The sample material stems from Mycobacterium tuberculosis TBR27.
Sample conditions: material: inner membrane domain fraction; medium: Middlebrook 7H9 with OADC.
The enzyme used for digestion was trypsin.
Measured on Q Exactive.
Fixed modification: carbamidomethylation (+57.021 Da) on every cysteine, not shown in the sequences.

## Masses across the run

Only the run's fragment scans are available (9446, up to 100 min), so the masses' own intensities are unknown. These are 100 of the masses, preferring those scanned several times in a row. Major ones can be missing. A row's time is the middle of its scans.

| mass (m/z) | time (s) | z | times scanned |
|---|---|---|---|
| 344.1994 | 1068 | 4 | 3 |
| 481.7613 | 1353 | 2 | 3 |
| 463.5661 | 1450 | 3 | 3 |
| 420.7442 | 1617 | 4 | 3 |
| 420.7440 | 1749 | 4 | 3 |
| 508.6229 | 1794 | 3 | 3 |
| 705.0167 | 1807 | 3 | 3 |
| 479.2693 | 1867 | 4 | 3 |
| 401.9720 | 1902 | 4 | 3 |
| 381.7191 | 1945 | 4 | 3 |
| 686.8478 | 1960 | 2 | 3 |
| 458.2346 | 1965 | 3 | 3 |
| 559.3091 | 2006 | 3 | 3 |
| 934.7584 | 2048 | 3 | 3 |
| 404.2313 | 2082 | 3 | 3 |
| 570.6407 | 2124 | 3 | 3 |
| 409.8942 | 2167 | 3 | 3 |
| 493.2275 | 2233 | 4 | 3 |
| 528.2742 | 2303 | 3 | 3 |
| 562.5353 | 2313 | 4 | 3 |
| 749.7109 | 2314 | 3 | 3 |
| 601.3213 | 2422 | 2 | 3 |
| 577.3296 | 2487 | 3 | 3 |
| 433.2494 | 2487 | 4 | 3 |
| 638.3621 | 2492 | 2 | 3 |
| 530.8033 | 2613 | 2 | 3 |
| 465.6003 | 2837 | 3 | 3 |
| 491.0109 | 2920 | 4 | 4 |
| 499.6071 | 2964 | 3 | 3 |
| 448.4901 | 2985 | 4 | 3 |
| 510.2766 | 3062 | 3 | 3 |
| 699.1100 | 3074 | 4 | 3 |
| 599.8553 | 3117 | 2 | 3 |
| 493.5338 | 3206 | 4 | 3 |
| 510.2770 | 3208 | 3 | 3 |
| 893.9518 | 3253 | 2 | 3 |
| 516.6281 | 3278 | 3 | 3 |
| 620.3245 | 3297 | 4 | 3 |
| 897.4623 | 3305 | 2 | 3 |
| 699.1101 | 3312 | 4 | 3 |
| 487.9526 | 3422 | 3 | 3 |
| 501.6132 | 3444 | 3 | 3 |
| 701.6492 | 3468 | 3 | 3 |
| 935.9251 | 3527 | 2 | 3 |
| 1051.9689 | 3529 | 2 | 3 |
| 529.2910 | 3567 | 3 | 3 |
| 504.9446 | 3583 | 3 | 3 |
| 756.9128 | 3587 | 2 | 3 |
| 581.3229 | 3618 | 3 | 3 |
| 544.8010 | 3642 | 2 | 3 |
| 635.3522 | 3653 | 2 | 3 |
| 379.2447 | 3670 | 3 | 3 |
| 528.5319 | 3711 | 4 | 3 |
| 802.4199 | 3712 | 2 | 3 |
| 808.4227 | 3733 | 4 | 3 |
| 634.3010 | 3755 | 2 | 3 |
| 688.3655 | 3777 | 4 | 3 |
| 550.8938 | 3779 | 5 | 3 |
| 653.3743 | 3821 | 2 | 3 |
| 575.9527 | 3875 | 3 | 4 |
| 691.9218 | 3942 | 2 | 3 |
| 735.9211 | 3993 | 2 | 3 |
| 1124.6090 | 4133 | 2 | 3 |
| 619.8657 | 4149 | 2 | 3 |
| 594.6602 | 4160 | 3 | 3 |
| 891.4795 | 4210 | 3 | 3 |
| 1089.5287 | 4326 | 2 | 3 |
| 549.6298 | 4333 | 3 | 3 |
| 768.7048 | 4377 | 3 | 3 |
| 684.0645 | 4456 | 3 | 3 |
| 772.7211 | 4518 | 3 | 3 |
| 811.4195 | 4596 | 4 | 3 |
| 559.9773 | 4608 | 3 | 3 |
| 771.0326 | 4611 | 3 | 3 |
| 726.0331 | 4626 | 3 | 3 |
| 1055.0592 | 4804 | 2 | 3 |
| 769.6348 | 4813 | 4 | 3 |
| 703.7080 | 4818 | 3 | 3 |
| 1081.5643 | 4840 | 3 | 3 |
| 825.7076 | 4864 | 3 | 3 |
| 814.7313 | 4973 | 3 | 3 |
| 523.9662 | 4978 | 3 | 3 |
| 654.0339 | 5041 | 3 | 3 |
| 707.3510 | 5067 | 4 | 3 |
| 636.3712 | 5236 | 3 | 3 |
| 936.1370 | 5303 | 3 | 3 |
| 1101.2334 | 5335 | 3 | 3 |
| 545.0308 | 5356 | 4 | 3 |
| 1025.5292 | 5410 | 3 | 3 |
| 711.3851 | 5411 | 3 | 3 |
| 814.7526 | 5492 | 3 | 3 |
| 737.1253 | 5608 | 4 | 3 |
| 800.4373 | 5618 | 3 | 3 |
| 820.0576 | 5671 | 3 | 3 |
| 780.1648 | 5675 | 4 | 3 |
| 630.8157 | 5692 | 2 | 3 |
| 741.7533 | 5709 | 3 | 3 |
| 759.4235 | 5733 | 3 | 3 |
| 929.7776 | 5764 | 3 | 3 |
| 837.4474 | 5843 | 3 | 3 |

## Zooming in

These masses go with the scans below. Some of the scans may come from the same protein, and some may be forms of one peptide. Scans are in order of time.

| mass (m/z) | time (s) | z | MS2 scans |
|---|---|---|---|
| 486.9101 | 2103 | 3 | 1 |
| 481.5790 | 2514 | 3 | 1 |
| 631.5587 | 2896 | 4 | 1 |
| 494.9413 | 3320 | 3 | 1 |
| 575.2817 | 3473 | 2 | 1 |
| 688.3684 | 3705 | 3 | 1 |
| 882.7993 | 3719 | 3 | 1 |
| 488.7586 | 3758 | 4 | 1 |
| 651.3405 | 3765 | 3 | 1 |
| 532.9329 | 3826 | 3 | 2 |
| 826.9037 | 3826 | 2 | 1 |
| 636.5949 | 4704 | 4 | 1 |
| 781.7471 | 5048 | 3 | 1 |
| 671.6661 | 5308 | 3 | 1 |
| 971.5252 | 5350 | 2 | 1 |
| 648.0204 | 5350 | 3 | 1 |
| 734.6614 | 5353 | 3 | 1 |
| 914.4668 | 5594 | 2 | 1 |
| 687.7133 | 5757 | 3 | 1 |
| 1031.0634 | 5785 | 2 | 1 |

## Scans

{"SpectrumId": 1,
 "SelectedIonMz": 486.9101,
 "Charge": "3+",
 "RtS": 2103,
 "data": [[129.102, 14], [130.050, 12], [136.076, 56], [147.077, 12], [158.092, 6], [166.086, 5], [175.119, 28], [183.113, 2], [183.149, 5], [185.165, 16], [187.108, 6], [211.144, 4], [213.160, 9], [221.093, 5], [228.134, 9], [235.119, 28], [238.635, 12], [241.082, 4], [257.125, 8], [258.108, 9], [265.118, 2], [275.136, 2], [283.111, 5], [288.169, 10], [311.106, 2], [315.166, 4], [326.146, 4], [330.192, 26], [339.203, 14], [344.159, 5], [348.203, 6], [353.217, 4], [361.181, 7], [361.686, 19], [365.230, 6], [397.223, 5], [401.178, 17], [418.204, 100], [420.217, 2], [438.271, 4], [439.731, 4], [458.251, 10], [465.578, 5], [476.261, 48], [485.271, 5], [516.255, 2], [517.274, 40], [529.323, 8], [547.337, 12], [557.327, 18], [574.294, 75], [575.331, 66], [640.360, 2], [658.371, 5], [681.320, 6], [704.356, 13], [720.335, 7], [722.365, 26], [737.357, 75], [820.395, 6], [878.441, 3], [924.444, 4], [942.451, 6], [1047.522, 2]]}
Shortlist:
  HPLQVM(ox)YGVGGER (0.99)
Protein: Trehalase (Rv2402, P71741)
Fragment assignments: 418.204 [y4]; 574.294 [y6]; 737.357 [y7]; 575.331 [b5]; 136.076 [Y immonium]; 476.261 [b4]; 517.274 [y5]; 175.119 [y1]; 235.119 [b2]; 330.192 [b3-18]; 722.365 [b6]; 361.686 [b6(2+)]; 401.178 [y4-17]; 339.203 [int. PLQ]; 704.356 [b6-18]; 547.337 [a5]; 238.635 [b4(2+)]; 458.251 [b4-18]; 288.169 [b5(2+)]; 228.134 [int. QV]; 361.181 [y3]; 720.335 [y7-17]; 348.203 [b3]; 942.451 [b8]; 820.395 [y8-64]; 158.092 [y1-17]; 183.149 [int. PL-28]; 221.093 [int. YG]; 658.371 [b6-64]; 344.159 [y3-17]; 283.111 [int. M(ox)Y-28]; 465.578 [p-64(3+)]; 211.144 [int. PL]; 438.271 [int. PLQV]; 924.444 [b8-18]; 878.441 [b8-64]; 1047.522 [y10-64]; 311.106 [int. M(ox)Y]

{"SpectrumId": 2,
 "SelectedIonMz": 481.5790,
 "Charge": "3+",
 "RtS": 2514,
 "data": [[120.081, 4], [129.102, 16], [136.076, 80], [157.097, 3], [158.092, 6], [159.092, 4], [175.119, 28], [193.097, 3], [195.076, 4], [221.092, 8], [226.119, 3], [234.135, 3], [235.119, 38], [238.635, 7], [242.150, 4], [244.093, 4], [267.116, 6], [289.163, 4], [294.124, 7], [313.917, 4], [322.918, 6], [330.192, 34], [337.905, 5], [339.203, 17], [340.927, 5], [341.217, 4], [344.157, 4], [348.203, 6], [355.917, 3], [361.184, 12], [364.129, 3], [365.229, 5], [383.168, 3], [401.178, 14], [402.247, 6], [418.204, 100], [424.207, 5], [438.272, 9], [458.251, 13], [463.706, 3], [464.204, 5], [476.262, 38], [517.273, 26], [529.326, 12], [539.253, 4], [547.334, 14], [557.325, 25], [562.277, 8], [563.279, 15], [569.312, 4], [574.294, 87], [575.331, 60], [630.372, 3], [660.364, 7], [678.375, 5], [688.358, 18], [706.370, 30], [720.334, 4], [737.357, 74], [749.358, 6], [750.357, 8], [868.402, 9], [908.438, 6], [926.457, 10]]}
Against scan 1, this peptide measures about 15.99 Da lighter. Shared peaks include scan 1's b4(2+), b5, y1, y3, y4, y5, y6 and y7. Shifted by that mass: that scan's b6 to 706.370, b8 to 926.457.
Shortlist:
  HPLQVMYGVGGER (0.99)
Protein: Trehalase (Rv2402, P71741)
Fragment assignments: 418.204 [y4]; 574.294 [y6]; 136.076 [Y immonium]; 737.357 [y7]; 575.331 [b5]; 235.119 [b2]; 476.262 [b4]; 330.192 [b3-18]; 706.370 [b6]; 175.119 [y1]; 517.273 [y5]; 557.325 [b5-18]; 688.358 [b6-18]; 339.203 [int. PLQ]; 129.102 [int. GV-28]; 401.178 [y4-17]; 547.334 [a5]; 458.251 [b4-18]; 361.184 [y3]; 926.457 [b8]; 438.272 [int. PLQV]; 868.402 [y8]; 221.092 [int. YG]; 238.635 [b4(2+)]; 348.203 [b3]; 158.092 [y1-17]; 908.438 [b8-18]; 678.375 [a6]; 344.157 [y3-17]; 244.093 [int. GGE]; 242.150 [int. LQ]; 720.334 [y7-17]; 569.312 [int. PLQVM]; 341.217 [int. LQV]; 193.097 [int. YG-28]; 157.097 [int. GV]

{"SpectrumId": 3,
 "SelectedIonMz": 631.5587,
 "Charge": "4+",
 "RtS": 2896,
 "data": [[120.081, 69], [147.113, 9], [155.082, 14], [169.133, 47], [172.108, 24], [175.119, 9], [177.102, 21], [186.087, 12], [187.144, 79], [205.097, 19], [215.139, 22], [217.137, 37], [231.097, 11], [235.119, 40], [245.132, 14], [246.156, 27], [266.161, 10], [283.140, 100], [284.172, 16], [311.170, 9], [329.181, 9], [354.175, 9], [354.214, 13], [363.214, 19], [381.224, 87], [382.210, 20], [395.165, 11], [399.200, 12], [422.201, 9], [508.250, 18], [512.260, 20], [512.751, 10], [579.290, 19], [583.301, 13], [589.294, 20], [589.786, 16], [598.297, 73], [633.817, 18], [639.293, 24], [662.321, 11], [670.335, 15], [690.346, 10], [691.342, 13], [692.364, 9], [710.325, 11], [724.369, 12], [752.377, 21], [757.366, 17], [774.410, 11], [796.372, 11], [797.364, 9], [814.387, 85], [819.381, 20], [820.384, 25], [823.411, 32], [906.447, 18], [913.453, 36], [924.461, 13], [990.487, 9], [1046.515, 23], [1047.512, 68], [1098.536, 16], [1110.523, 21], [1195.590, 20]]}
Shortlist:
  LMAGHELATEGFAPGQVGSSAMPHK (0.99)
Protein: Adenylosuccinate lyase (purB, I6XWA1)
Fragment assignments: 283.140 [int. PGQ]; 381.224 [y3]; 814.387 [y8]; 598.297 [y12(2+)]; 120.081 [F immonium]; 235.119 [int. PH]; 217.137 [a2]; 913.453 [y9]; 823.411 [b8]; 639.293 [b6]; 1110.523 [b11]; 177.102 [int. GF-28]; 752.377 [b7]; 589.294 [y12-18(2+)]; 382.210 [int. PGQV]; 512.260 [y4]; 1195.590 [y12]; 205.097 [int. GF]; 363.214 [y3-18]; 633.817 [y13(2+)]; 906.447 [b9-18]; 757.366 [y7]; 284.172 [y2]; 589.786 [y12-17(2+)]; 1098.536 [y11]; 670.335 [y6]; 155.082 [int. PG]; 245.132 [b2]; 924.461 [b9]; 583.301 [y5]; 186.087 [int. GQ]; 399.200 [y12(3+)]; 796.372 [y8-18]; 231.097 [int. TE]; 395.165 [int. AGHE]; 512.751 [y10-17(2+)]; 266.161 [y2-18]; 354.175 [int. APGQ]; 147.113 [y1]; 797.364 [y8-17]

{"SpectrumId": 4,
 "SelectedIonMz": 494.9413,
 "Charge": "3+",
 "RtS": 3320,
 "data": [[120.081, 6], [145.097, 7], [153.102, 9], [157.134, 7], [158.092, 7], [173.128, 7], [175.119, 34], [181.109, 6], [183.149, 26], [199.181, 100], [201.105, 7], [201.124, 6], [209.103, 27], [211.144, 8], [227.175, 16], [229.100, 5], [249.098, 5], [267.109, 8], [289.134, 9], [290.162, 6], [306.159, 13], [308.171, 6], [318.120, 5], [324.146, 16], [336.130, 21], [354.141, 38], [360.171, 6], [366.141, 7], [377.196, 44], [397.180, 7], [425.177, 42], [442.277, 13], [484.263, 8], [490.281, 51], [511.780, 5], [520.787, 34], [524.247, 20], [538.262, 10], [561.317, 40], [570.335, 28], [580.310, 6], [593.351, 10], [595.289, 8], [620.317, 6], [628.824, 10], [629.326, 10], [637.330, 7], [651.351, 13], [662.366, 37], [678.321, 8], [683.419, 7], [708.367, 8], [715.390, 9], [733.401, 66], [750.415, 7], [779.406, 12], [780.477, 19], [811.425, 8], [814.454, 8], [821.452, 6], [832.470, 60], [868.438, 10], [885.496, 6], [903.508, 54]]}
Shortlist:
  LISEHAVATALAMR (0.99)
Protein: Adenylosuccinate lyase (purB, I6XWA1)
Fragment assignments: 199.181 [a2]; 733.401 [y7]; 832.470 [y8]; 903.508 [y9]; 490.281 [y4]; 377.196 [y3]; 425.177 [int. SEHA]; 561.317 [y5]; 354.141 [int. SEH]; 662.366 [y6]; 175.119 [y1]; 520.787 [y10(2+)]; 209.103 [int. HA]; 336.130 [int. SEH-18]; 227.175 [b2]; 651.351 [b6]; 306.159 [y2]; 629.326 [y12(2+) isotope]; 628.824 [y12(2+)]; 289.134 [y2-17]; 715.390 [y7-18]; 267.109 [int. EH]; 814.454 [y8-18]; 173.128 [int. IS-28]; 158.092 [y1-17]; 750.415 [b7]; 360.171 [y3-17]; 885.496 [y9-18]; 181.109 [int. HA-28]; 821.452 [b8]; 620.317 [y12-17(2+)]; 580.310 [b5]; 308.171 [int. HAV]; 201.124 [int. IS]; 249.098 [int. EH-18]; 511.780 [y10-18(2+)]

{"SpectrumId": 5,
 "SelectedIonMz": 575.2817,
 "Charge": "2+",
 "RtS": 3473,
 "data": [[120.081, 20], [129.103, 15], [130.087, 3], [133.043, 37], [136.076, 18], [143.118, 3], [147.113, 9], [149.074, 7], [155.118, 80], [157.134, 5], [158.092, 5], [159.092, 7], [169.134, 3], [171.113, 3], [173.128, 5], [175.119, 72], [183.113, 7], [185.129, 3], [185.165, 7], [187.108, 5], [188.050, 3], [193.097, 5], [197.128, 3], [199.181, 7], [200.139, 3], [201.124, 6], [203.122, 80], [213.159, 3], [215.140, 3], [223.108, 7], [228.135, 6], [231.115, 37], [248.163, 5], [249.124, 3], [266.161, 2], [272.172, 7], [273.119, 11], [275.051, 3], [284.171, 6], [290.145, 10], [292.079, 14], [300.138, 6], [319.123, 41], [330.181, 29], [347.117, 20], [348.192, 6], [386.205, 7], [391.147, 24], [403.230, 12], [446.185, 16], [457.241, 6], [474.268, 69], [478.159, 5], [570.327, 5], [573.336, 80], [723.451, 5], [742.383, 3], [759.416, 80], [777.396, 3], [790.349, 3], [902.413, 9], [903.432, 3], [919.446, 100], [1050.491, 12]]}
Shortlist:
  VMCWVALDR (0.99)
Protein: Trehalase (Rv2402, P71741)
Fragment assignments: 919.446 [y7]; 203.122 [a2]; 759.416 [y6]; 573.336 [y5]; 175.119 [y1]; 474.268 [y4]; 319.123 [int. CW-28]; 133.043 [C(cam) immonium]; 231.115 [b2]; 391.147 [b3]; 347.117 [int. CW]; 446.185 [int. CWV]; 292.079 [int. MC]; 403.230 [y3]; 1050.491 [y8]; 273.119 [y2-17]; 290.145 [y2]; 902.413 [y7-17]; 159.092 [W immonium]; 386.205 [y3-17]; 457.241 [y4-17]; 157.134 [int. AL-28]; 158.092 [y1-17]; 478.159 [int. MCW]; 171.113 [int. VA]; 903.432 [y7-17 isotope]; 742.383 [y6-17]; 143.118 [int. VA-28]; 185.129 [int. AL]

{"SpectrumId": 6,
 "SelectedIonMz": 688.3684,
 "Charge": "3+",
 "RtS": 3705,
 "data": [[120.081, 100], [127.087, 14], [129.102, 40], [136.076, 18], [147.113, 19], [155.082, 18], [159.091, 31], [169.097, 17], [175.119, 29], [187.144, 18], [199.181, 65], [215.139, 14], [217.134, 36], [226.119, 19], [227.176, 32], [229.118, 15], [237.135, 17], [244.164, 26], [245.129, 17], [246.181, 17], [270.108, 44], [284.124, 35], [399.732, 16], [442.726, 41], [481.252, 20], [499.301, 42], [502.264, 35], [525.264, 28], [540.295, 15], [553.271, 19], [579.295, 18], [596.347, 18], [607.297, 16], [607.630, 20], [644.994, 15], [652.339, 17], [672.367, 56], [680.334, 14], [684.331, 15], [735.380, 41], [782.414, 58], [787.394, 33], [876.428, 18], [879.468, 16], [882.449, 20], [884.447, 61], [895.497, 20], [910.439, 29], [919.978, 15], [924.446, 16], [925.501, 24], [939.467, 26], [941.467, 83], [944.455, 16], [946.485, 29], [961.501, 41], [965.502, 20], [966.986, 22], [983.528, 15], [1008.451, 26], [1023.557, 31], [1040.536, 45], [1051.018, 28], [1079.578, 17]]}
Shortlist:
  KLAWPADLQVGPDGLGNSPK (0.99)
Protein: NADH-quinone oxidoreductase subunit D (nuoD, P9WJH5)
Fragment assignments: 941.467 [y10]; 884.447 [y9]; 782.414 [b7]; 672.367 [y7]; 1040.536 [y11]; 270.108 [int. GPD]; 499.301 [b4]; 442.726 [y9(2+)]; 129.102 [y1-18]; 284.124 [int. PAD]; 502.264 [y5]; 787.394 [y8]; 159.091 [W immonium]; 1023.557 [b9]; 525.264 [int. PADLQ]; 244.164 [y2]; 895.497 [b8]; 147.113 [y1]; 596.347 [b5]; 924.446 [y10-17]

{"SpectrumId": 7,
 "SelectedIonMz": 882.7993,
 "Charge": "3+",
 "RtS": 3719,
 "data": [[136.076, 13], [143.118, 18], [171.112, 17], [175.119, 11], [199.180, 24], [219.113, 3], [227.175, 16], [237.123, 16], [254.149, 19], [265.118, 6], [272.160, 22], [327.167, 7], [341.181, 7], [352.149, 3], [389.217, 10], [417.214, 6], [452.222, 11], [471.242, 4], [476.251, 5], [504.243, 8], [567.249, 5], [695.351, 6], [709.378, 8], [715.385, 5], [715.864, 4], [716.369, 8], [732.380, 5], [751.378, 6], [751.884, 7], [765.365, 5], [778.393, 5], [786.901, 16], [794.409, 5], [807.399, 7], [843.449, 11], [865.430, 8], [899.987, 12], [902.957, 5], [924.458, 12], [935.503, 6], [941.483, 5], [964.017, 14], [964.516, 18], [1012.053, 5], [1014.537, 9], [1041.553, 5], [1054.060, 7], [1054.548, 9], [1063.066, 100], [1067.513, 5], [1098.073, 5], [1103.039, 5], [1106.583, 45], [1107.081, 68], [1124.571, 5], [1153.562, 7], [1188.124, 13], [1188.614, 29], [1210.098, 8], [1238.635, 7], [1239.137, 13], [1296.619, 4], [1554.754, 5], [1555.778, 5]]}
Shortlist:
  GLTYSPTGALLAASTTSLPETPRGER (0.99)
Protein: Trehalase (Rv2402, P71741)
Fragment assignments: 1063.066 [y21(2+)]; 1107.081 [y22(2+) isotope]; 1106.583 [y22(2+)]; 1188.614 [y23(2+) isotope]; 272.160 [b3]; 254.149 [b3-18]; 143.118 [a2]; 964.516 [y19(2+) isotope]; 171.112 [b2]; 237.123 [int. TY-28]; 786.901 [y15(2+)]; 964.017 [y19(2+)]; 136.076 [Y immonium]; 1239.137 [y24(2+) isotope]; 1188.124 [y23(2+)]; 924.458 [y8-17]; 899.987 [y17(2+)]; 843.449 [y16(2+)]; 175.119 [y1]; 1054.548 [y21-18(2+) isotope]; 1014.537 [y20(2+)]; 504.243 [b5-18]; 327.167 [int. PTGA]; 1238.635 [y24(2+)]; 1054.060 [y21-18(2+)]; 751.884 [y14(2+) isotope]; 935.503 [y18(2+)]; 417.214 [b4-18]; 751.378 [y14(2+)]; 265.118 [int. TY]; 1098.073 [y22-17(2+)]; 1555.778 [y15-17]; 715.385 [y6]; 1124.571 [y10-17]; 778.393 [y15-17(2+)]; 941.483 [y8]; 715.864 [y13(2+)]; 471.242 [y8(2+)]; 352.149 [int. TYS]
Probably mixed in: LILTADVDHLGSIGDTVEVKDGYGR (3+, m/z 881.79): 227.175 [b2]; 452.222 [y4]; 567.249 [y5]; 695.351 [y6]; 794.409 [y7]

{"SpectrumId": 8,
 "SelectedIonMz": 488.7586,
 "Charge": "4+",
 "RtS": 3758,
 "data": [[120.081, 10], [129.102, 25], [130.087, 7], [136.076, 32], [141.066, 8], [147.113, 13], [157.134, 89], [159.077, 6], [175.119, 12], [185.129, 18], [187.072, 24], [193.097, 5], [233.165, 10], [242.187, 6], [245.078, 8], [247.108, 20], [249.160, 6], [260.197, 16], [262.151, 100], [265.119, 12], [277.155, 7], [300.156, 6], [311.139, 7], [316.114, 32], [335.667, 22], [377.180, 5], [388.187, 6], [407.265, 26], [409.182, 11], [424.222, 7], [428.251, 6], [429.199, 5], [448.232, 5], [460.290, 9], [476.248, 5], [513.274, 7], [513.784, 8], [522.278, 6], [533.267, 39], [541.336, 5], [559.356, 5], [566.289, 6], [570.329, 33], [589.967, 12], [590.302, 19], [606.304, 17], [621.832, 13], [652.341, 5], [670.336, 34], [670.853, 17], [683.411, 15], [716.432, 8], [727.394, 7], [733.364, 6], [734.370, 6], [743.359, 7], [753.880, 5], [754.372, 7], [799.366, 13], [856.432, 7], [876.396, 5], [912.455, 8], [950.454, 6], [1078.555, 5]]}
Shortlist:
  AIADEIKADILEHGVDSR (0.99)
Protein: Trehalase (Rv2402, P71741)
Fragment assignments: 262.151 [y2]; 157.134 [a2]; 533.267 [y5]; 316.114 [int. ADE]; 187.072 [int. AD]; 335.667 [y6(2+)]; 590.302 [y16(3+) isotope]; 185.129 [b2]; 606.304 [y11(2+)]; 799.366 [y7]; 589.967 [y16(3+)]; 175.119 [y1]; 409.182 [int. HGVD]; 245.078 [int. DE]; 513.784 [y9(2+) isotope]; 912.455 [y8]; 513.274 [y9(2+)]; 242.187 [int. IK]; 300.156 [int. IAD]; 428.251 [int. IKAD]; 566.289 [y15(3+)]; 159.077 [int. AD-28]; 377.180 [y3]; 429.199 [int. IADE]; 476.248 [y4]

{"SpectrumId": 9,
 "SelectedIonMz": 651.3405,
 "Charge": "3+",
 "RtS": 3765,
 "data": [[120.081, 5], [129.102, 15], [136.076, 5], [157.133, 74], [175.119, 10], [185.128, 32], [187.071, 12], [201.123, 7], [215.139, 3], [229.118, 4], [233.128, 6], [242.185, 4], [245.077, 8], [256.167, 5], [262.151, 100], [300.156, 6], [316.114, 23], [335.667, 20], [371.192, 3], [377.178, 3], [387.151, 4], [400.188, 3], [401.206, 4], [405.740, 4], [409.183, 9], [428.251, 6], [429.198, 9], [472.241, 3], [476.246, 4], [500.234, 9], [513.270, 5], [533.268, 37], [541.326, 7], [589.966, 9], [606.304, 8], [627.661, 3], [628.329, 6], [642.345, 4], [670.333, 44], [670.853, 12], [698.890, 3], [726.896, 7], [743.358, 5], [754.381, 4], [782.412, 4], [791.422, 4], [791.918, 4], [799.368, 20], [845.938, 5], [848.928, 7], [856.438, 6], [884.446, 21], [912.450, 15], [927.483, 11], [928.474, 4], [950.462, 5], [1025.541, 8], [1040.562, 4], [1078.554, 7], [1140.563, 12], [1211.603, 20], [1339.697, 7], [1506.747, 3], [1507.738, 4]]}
Same neutral mass as scan 8, at another charge and at about the same time. Shared peaks include that scan's y4, y5, y6(2+), y7, y8, y9(2+), y11(2+) and y16(3+).
Shortlist:
  AIADEIKADILEHGVDSR (0.99)
Protein: Trehalase (Rv2402, P71741)
Fragment assignments: 262.151 [y2]; 157.133 [a2]; 670.333 [y6]; 533.268 [y5]; 185.128 [b2]; 316.114 [int. ADE]; 884.446 [y16(2+)]; 799.368 [y7]; 1211.603 [y11]; 335.667 [y6(2+)]; 912.450 [y8]; 187.071 [int. AD]; 1140.563 [y10]; 927.483 [b9]; 175.119 [y1]; 589.966 [y16(3+)]; 409.183 [int. HGVD]; 500.234 [b5]; 429.198 [int. IADE]; 1025.541 [y9]; 606.304 [y11(2+)]; 245.077 [int. DE]; 201.123 [int. DI-28]; 1339.697 [y12]; 848.928 [y15(2+)]; 726.896 [y13(2+)]; 300.156 [int. IAD]; 428.251 [int. IKAD]; 845.938 [b16(2+)]; 513.270 [y9(2+)]; 256.167 [b3]; 791.918 [y14(2+) isotope]; 229.118 [int. DI]; 1040.562 [b10]; 242.185 [int. IK]; 476.246 [y4]; 782.412 [y14-18(2+)]; 928.474 [b9 isotope]; 791.422 [y14(2+)]; 627.661 [y17(3+)]; 377.178 [y3]; 371.192 [b4]; 472.241 [a5]; 400.188 [y7(2+)]

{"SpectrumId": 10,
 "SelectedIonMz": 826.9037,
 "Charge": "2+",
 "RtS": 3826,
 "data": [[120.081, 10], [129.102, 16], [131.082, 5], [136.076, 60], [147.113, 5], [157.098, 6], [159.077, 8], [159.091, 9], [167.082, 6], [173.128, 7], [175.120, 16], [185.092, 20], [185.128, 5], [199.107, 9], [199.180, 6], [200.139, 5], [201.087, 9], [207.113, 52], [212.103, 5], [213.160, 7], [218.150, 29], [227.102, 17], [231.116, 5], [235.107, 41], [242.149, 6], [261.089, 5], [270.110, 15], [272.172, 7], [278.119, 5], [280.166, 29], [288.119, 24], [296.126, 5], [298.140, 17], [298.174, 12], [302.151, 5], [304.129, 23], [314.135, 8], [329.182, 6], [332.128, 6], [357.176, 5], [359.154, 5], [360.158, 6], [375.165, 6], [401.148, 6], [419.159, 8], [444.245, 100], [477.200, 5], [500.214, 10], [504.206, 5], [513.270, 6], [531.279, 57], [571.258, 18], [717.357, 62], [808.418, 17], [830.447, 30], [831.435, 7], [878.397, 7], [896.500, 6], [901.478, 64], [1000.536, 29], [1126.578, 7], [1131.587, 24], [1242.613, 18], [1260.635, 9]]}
Shortlist:
  YASAEMVAIWSPEAK (0.99)
Protein: Adenylosuccinate lyase (purB, I6XWA1)
Fragment assignments: 444.245 [y4]; 901.478 [y8]; 717.357 [y6]; 136.076 [Y immonium]; 531.279 [y5]; 207.113 [a2]; 235.107 [b2]; 830.447 [y7]; 218.150 [y2]; 288.119 [int. SAE]; 1131.587 [y10]; 304.129 [b3-18]; 185.092 [int. SP]; 1242.613 [y11-18]; 298.140 [int. PEA]; 227.102 [int. PE]; 129.102 [y1-18]; 270.110 [int. SAE-18]; 500.214 [int. WSPE]; 1260.635 [y11]; 199.107 [int. PE-28]; 201.087 [int. AE]; 159.091 [W immonium]; 419.159 [int. SAEM]; 159.077 [int. AS]; 314.135 [int. SPE]; 167.082 [int. SP-18]; 157.098 [int. SP-28]; 375.165 [b4-18]; 513.270 [y5-18]; 332.128 [int. AEM]; 360.158 [int. EMV]; 329.182 [y3-18]; 231.116 [int. MV]; 504.206 [b5-18]; 185.128 [int. AI]; 261.089 [int. EM]; 359.154 [int. ASAE]; 302.151 [int. MVA]; 200.139 [y2-18]; 131.082 [int. AS-28]; 296.126 [int. SPE-18]; 147.113 [y1]

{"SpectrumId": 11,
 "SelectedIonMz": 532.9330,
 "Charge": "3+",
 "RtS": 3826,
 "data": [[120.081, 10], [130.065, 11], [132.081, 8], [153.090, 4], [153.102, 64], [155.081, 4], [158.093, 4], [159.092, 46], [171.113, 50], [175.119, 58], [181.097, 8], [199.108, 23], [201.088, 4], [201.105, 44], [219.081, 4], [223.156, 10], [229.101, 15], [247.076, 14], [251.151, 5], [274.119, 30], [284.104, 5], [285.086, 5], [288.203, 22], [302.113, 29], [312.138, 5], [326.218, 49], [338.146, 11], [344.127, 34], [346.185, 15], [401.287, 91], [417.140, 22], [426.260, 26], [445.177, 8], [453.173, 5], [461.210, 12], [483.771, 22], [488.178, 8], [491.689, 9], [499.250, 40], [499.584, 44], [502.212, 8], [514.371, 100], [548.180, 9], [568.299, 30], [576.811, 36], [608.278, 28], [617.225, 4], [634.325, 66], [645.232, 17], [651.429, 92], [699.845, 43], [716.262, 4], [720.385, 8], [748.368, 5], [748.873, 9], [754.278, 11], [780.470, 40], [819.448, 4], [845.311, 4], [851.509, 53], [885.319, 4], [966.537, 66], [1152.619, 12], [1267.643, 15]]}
Shortlist:
  TPMDWDAEHILLR (0.99)
Protein: Trehalase (Rv2402, P71741)
Fragment assignments: 514.371 [y4]; 651.429 [y5]; 401.287 [y3]; 966.537 [y8]; 634.325 [y10(2+)]; 175.119 [y1]; 851.509 [y7]; 171.113 [a2]; 326.218 [y5(2+)]; 159.092 [W immonium]; 201.105 [int. PM-28]; 499.584 [y12(3+) isotope]; 699.845 [y11(2+)]; 780.470 [y6]; 499.250 [y12(3+)]; 576.811 [y9(2+)]; 344.127 [int. PMD]; 274.119 [int. DW-28]; 568.299 [y9-17(2+)]; 302.113 [int. DW]; 426.260 [y7(2+)]; 199.108 [b2]; 417.140 [int. DWD]; 483.771 [y8(2+)]; 288.203 [y2]; 645.232 [int. PMDWD]; 1267.643 [y10]; 229.101 [int. PM]; 247.076 [int. MD]; 1152.619 [y9]; 338.146 [int. AEH]; 223.156 [int. HI-28]; 548.180 [int. MDWD]; 488.178 [int. DWDA]; 445.177 [b4]; 181.097 [b2-18]; 312.138 [b3-18]; 453.173 [int. DAEH]; 251.151 [int. HI]; 748.368 [y12(2+)]; 219.081 [int. MD-28]; 158.093 [y1-17]; 201.088 [int. AE]; 716.262 [int. PMDWDA]

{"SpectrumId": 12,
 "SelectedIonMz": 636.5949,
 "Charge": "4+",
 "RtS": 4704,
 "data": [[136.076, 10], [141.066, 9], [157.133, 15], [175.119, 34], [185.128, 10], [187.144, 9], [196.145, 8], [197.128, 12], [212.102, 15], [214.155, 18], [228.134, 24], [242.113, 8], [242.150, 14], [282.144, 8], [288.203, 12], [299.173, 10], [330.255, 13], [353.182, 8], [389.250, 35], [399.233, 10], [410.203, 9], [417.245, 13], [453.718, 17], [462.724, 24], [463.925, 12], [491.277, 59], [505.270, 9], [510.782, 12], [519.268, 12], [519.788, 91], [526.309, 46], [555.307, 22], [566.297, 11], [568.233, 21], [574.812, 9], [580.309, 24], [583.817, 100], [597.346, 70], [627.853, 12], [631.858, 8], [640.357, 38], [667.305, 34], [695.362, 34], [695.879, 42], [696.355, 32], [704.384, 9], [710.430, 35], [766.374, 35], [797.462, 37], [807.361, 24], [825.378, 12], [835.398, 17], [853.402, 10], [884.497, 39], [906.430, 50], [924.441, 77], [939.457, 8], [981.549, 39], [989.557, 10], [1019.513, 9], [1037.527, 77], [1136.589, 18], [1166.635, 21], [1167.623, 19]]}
Shortlist:
  SLDHDVVSALVQLGAGPSSLAHTIR (0.99)
Protein: Adenylosuccinate lyase (purB, I6XWA1)
Fragment assignments: 583.817 [y12(2+)]; 519.788 [y10(2+)]; 1037.527 [b10]; 924.441 [b9]; 597.346 [y5]; 491.277 [y9(2+)]; 906.430 [b9-18]; 526.309 [y4]; 695.879 [y14-17(2+)]; 981.549 [y9]; 884.497 [y8]; 640.357 [y13(2+)]; 797.462 [y7]; 389.250 [y3]; 710.430 [y6]; 766.374 [b7]; 175.119 [y1]; 667.305 [b6]; 228.134 [int. VQ]; 462.724 [b9(2+)]; 555.307 [y11(2+)]; 1166.635 [y12]; 568.233 [b5]; 1167.623 [y12 isotope]; 214.155 [int. QL-28]; 1136.589 [b11]; 453.718 [b9-18(2+)]; 835.398 [b8-18]; 157.133 [int. AL-28]; 242.150 [int. QL]; 510.782 [y10-18(2+)]; 519.268 [b10(2+)]; 288.203 [y2]; 299.173 [y5(2+)]; 853.402 [b8]; 185.128 [int. AL]; 399.233 [y7(2+)]; 574.812 [y12-18(2+)]; 704.384 [y14(2+)]; 1019.513 [b10-18]; 242.113 [int. GPS]

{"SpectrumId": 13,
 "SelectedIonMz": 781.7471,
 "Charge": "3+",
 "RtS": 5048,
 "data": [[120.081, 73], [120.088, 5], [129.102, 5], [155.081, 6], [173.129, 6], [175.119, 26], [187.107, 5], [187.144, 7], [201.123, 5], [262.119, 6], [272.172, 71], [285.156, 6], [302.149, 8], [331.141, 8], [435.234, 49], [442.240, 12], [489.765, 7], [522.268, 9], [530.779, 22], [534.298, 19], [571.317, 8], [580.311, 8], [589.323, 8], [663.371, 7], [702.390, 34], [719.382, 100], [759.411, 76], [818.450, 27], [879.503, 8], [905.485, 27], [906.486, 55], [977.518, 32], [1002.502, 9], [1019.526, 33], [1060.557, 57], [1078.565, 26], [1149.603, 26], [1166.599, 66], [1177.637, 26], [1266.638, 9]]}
Shortlist:
  RVADFLGFATVFNSVGQVYPR (0.99)
Protein: Adenylosuccinate lyase (purB, I6XWA1)
Fragment assignments: 719.382 [y6]; 759.411 [b7]; 120.081 [b2-17(2+)]; 272.172 [y2]; 1166.599 [y10]; 1060.557 [b10-18]; 906.486 [b8]; 435.234 [y3]; 702.390 [b6]; 1019.526 [y9]; 977.518 [b9]; 905.485 [y8]; 818.450 [y7]; 1177.637 [b11]; 175.119 [y1]; 1078.565 [b10]; 530.779 [b10-18(2+)]; 534.298 [y4]; 442.240 [b4]; 1002.502 [y9-17]; 580.311 [b11-18(2+)]; 285.156 [int. VGQ]; 262.119 [int. FN]; 173.129 [int. TV-28]; 201.123 [int. TV]; 187.107 [int. SV]

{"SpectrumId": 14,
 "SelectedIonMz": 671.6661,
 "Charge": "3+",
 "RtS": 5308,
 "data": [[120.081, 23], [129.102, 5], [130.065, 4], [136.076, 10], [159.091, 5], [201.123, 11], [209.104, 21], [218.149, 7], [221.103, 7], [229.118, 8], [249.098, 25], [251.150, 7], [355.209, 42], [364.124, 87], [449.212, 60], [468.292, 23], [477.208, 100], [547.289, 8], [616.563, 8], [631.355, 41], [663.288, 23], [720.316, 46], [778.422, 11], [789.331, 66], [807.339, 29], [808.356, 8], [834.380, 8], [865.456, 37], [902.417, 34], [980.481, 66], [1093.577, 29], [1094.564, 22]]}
Shortlist:
  (pyro)-QHDIWGSILDSFYLHAK (0.99)
Protein: Trehalase (Rv2402, P71741)
Fragment assignments: 477.208 [b4]; 364.124 [b3]; 789.331 [b7-18]; 980.481 [y8]; 449.212 [a4]; 720.316 [b6]; 355.209 [y3]; 631.355 [y5]; 865.456 [y7]; 902.417 [b8-18]; 807.339 [b7]; 249.098 [b2]; 663.288 [b5]; 468.292 [y4]; 120.081 [F immonium]; 209.104 [int. HA]; 778.422 [y6]; 201.123 [y2-17]; 136.076 [Y immonium]; 547.289 [y9(2+)]; 229.118 [int. DI]; 221.103 [a2]; 218.149 [y2]; 251.150 [int. LH]; 159.091 [W immonium]; 129.102 [y1-18]

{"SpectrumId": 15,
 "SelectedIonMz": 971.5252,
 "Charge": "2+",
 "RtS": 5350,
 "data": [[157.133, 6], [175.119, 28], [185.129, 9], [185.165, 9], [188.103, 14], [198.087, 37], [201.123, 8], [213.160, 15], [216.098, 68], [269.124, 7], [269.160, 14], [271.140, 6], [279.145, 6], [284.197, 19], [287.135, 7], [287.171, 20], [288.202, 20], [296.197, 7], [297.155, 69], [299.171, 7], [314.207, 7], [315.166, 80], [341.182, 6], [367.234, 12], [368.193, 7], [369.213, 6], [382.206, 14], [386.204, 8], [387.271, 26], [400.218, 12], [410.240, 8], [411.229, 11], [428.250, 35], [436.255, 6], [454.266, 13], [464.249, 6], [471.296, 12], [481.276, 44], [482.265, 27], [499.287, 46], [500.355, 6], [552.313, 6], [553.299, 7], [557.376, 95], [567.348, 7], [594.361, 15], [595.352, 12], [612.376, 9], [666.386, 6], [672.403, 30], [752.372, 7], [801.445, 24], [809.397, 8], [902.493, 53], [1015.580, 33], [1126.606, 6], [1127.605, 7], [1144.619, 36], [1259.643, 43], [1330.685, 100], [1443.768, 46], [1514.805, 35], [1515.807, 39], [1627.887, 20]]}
Shortlist:
  NTVLAIADELTEDGLVLR (0.99)
Protein: Trehalase (Rv2402, P71741)
Fragment assignments: 1330.685 [y12]; 557.376 [y5]; 315.166 [b3]; 297.155 [b3-18]; 216.098 [b2]; 902.493 [y8]; 1443.768 [y13]; 499.287 [b5]; 481.276 [b5-18]; 1259.643 [y11]; 1515.807 [y14 isotope]; 198.087 [b2-18]; 1144.619 [y10]; 428.250 [b4]; 1514.805 [y14]; 1015.580 [y9]; 672.403 [y6]; 175.119 [y1]; 482.265 [b5-17]; 387.271 [y3]; 801.445 [y7]; 1627.887 [y15]; 288.202 [y2]; 287.171 [a3]; 284.197 [int. VLA]; 594.361 [b6-18]; 213.160 [int. VL]; 188.103 [a2]; 471.296 [a5]; 185.129 [int. LA]; 612.376 [b6]; 185.165 [int. VL-28]; 410.240 [b4-18]; 201.123 [int. TV]; 314.207 [int. TVL]; 296.197 [int. TVL-18]; 1127.605 [y10-18 isotope]; 666.386 [b7-17]; 500.355 [y4]; 157.133 [int. LA-28]; 1126.606 [y10-18]

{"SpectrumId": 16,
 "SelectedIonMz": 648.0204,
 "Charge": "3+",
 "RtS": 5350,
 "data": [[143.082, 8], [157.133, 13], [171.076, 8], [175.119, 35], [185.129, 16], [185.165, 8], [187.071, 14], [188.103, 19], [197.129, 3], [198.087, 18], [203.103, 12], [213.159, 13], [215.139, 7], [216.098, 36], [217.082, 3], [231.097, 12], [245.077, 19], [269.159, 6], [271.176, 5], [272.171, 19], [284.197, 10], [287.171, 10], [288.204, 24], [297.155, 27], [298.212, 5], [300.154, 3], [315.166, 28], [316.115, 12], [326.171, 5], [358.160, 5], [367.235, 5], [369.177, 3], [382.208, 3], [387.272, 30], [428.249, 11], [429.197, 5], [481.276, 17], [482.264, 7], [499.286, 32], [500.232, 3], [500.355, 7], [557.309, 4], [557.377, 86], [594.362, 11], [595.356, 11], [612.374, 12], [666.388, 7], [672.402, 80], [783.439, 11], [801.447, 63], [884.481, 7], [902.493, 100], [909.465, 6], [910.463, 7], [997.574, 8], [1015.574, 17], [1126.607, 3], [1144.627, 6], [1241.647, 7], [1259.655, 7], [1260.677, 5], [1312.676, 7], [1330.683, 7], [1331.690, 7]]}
Same neutral mass as scan 15, in a different charge state and at about the same time. Shared peaks include scan 15's y5, y6, y7, y8, y9, y10, y11 and y12.
Shortlist:
  NTVLAIADELTEDGLVLR (0.99)
Protein: Trehalase (Rv2402, P71741)
Fragment assignments: 902.493 [y8]; 557.377 [y5]; 672.402 [y6]; 801.447 [y7]; 216.098 [b2]; 175.119 [y1]; 499.286 [b5]; 387.272 [y3]; 315.166 [b3]; 297.155 [b3-18]; 288.204 [y2]; 245.077 [int. DE]; 188.103 [a2]; 198.087 [b2-18]; 481.276 [b5-18]; 1015.574 [y9]; 185.129 [int. LA]; 187.071 [int. AD]; 213.159 [int. VL]; 157.133 [int. LA-28]; 203.103 [int. TE-28]; 231.097 [int. TE]; 316.115 [int. ADE]; 612.374 [b6]; 783.439 [y7-18]; 428.249 [b4]; 594.362 [b6-18]; 284.197 [int. VLA]; 287.171 [a3]; 185.165 [int. VL-28]; 997.574 [y9-18]; 666.388 [b7-17]; 215.139 [int. LT]; 1331.690 [y12 isotope]; 500.355 [y4]; 1241.647 [y11-18]; 884.481 [y8-18]; 1312.676 [y12-18]; 1330.683 [y12]; 482.264 [b5-17]; 1259.655 [y11]; 1144.627 [y10]; 909.465 [b9-18]; 429.197 [int. IADE]; 271.176 [y2-17]; 358.160 [int. DEL]; 1260.677 [y11 isotope]; 298.212 [int. LAI]; 217.082 [int. DE-28]; 1126.607 [y10-18]; 197.129 [int. LT-18]; 300.154 [int. IAD]

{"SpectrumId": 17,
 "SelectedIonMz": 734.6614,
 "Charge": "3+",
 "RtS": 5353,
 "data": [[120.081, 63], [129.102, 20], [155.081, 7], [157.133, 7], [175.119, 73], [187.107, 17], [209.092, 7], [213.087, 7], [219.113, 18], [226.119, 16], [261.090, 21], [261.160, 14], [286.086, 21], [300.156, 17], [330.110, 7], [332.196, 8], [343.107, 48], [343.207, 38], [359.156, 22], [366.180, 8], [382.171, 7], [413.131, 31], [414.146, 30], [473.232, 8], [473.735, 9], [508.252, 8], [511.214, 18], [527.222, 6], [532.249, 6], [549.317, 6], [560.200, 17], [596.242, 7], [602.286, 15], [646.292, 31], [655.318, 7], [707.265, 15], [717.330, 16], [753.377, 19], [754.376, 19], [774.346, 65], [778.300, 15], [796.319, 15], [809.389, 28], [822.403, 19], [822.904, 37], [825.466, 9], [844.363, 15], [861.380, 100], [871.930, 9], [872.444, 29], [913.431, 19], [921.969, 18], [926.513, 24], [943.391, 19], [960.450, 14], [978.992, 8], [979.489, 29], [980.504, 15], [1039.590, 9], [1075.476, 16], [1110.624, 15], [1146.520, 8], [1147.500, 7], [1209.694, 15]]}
Shortlist:
  EADDFFAFIADVSGANNNER (0.99)
Protein: Trehalase (Rv2402, P71741)
Fragment assignments: 861.380 [y8]; 175.119 [y1]; 774.346 [y7]; 120.081 [F immonium]; 646.292 [y5]; 413.131 [b4-18]; 359.156 [int. DVSG]; 943.391 [b8]; 219.113 [int. FA]; 300.156 [int. IAD]; 560.200 [b5-18]; 187.107 [int. VS]; 717.330 [y6]; 1075.476 [y10]; 778.300 [b7-18]; 707.265 [b6-18]; 844.363 [y8-17]; 796.319 [b7]; 960.450 [y9]; 261.160 [int. FI]; 332.196 [int. AFI]; 366.180 [int. FFA]; 1146.520 [y11]; 532.249 [y4]

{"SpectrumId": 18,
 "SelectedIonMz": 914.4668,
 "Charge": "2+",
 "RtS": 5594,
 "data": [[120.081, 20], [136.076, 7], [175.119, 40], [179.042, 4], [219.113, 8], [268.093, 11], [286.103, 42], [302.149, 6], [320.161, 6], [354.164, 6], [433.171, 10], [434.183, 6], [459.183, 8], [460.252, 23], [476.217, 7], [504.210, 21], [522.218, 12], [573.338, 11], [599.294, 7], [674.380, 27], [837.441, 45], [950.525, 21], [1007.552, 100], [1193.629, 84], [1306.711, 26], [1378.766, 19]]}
Shortlist:
  DSTFALWGLYTLGLDR (0.99)
Protein: Trehalase (Rv2402, P71741)
Fragment assignments: 1007.552 [y9]; 1193.629 [y10]; 837.441 [y7]; 286.103 [b3-18]; 175.119 [y1]; 674.380 [y6]; 1306.711 [y11]; 460.252 [y4]; 504.210 [b5-18]; 950.525 [y8]; 120.081 [F immonium]; 522.218 [b5]; 573.338 [y5]; 433.171 [b4-18]; 219.113 [int. FA]; 136.076 [Y immonium]; 302.149 [int. TFA-18]; 320.161 [int. TFA]

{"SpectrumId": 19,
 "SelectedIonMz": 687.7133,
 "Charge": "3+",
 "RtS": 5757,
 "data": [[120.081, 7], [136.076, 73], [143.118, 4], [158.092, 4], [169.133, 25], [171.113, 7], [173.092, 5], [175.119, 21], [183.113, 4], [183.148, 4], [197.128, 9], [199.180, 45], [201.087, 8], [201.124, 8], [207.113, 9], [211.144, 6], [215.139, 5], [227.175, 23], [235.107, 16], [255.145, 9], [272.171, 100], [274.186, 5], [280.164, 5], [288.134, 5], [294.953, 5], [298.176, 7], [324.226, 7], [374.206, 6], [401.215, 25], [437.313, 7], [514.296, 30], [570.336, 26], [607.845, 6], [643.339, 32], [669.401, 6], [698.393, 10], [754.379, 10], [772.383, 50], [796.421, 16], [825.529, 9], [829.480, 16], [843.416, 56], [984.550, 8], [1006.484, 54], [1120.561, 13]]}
Shortlist:
  LLSFASPLLLYAEEIEPR (0.99)
Protein: Trehalase (Rv2402, P71741)
Fragment assignments: 272.171 [y2]; 136.076 [Y immonium]; 843.416 [y7]; 1006.484 [y8]; 772.383 [y6]; 199.180 [a2]; 643.339 [y5]; 514.296 [y4]; 401.215 [y3]; 227.175 [b2]; 175.119 [y1]; 235.107 [int. SF]; 829.480 [b8]; 754.379 [y6-18]; 698.393 [b7-18]; 255.145 [y2-17]; 207.113 [int. SF-28]; 201.087 [int. AE]; 201.124 [int. LS]; 298.176 [int. SPL]; 120.081 [F immonium]; 324.226 [int. PLL]; 437.313 [int. PLLL]; 211.144 [int. PL]; 280.164 [int. SPL-18]; 173.092 [int. AE-28]; 183.148 [int. PL-28]; 183.113 [int. LS-18]; 158.092 [y1-17]

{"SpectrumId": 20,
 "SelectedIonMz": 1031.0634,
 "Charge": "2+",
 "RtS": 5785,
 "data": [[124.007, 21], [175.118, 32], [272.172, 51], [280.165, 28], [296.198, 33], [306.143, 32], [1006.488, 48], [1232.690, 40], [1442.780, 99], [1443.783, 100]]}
Same neutral mass as scan 19, at another charge and at about the same time. The peaks in common include that scan's y1, y2 and y8.
Shortlist:
  LLSFASPLLLYAEEIEPR (0.90)
Protein: Trehalase (Rv2402, P71741)
Fragment assignments: 1443.783 [y12 isotope]; 1442.780 [y12]; 272.172 [y2]; 1006.488 [y8]; 1232.690 [y10]; 296.198 [b3-18]; 175.118 [y1]; 306.143 [int. SFA]

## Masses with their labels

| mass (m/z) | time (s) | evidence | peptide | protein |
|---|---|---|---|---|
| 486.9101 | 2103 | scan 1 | HPLQVM(ox)YGVGGER | Rv2402 |
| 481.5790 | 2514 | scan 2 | HPLQVMYGVGGER | Rv2402 |
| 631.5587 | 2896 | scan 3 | LMAGHELATEGFAPGQVGSSAMPHK | purB |
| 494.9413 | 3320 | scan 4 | LISEHAVATALAMR | purB |
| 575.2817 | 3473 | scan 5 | VMCWVALDR | Rv2402 |
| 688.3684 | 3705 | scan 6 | KLAWPADLQVGPDGLGNSPK | nuoD |
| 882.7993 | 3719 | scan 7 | GLTYSPTGALLAASTTSLPETPRGER | Rv2402 |
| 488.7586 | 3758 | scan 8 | AIADEIKADILEHGVDSR | Rv2402 |
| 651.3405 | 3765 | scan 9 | AIADEIKADILEHGVDSR | Rv2402 |
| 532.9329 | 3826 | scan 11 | TPMDWDAEHILLR | Rv2402 |
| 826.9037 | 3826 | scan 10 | YASAEMVAIWSPEAK | purB |
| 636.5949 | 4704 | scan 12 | SLDHDVVSALVQLGAGPSSLAHTIR | purB |
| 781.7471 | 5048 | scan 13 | RVADFLGFATVFNSVGQVYPR | purB |
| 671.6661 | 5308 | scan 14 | (pyro)-QHDIWGSILDSFYLHAK | Rv2402 |
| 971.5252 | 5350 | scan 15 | NTVLAIADELTEDGLVLR | Rv2402 |
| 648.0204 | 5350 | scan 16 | NTVLAIADELTEDGLVLR | Rv2402 |
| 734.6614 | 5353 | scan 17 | EADDFFAFIADVSGANNNER | Rv2402 |
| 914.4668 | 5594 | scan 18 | DSTFALWGLYTLGLDR | Rv2402 |
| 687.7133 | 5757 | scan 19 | LLSFASPLLLYAEEIEPR | Rv2402 |
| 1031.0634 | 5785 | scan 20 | LLSFASPLLLYAEEIEPR | Rv2402 |

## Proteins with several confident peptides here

- Scans 1, 2, 5, 7, 8, 9, 11, 14, 15, 16, 17, 18, 19 and 20: 10 peptides of Trehalase (Rv2402, P71741). These scans cover residues 157-169, 304-329, 340-388, 418-434, 480-488, 507-524, 558-575 and 619-636 of its 680 residues.
- Scans 3, 4, 10, 12 and 13: 5 peptides of Adenylosuccinate lyase (purB, I6XWA1). These scans cover residues 11-25, 213-283 and 390-403 of its 472 residues.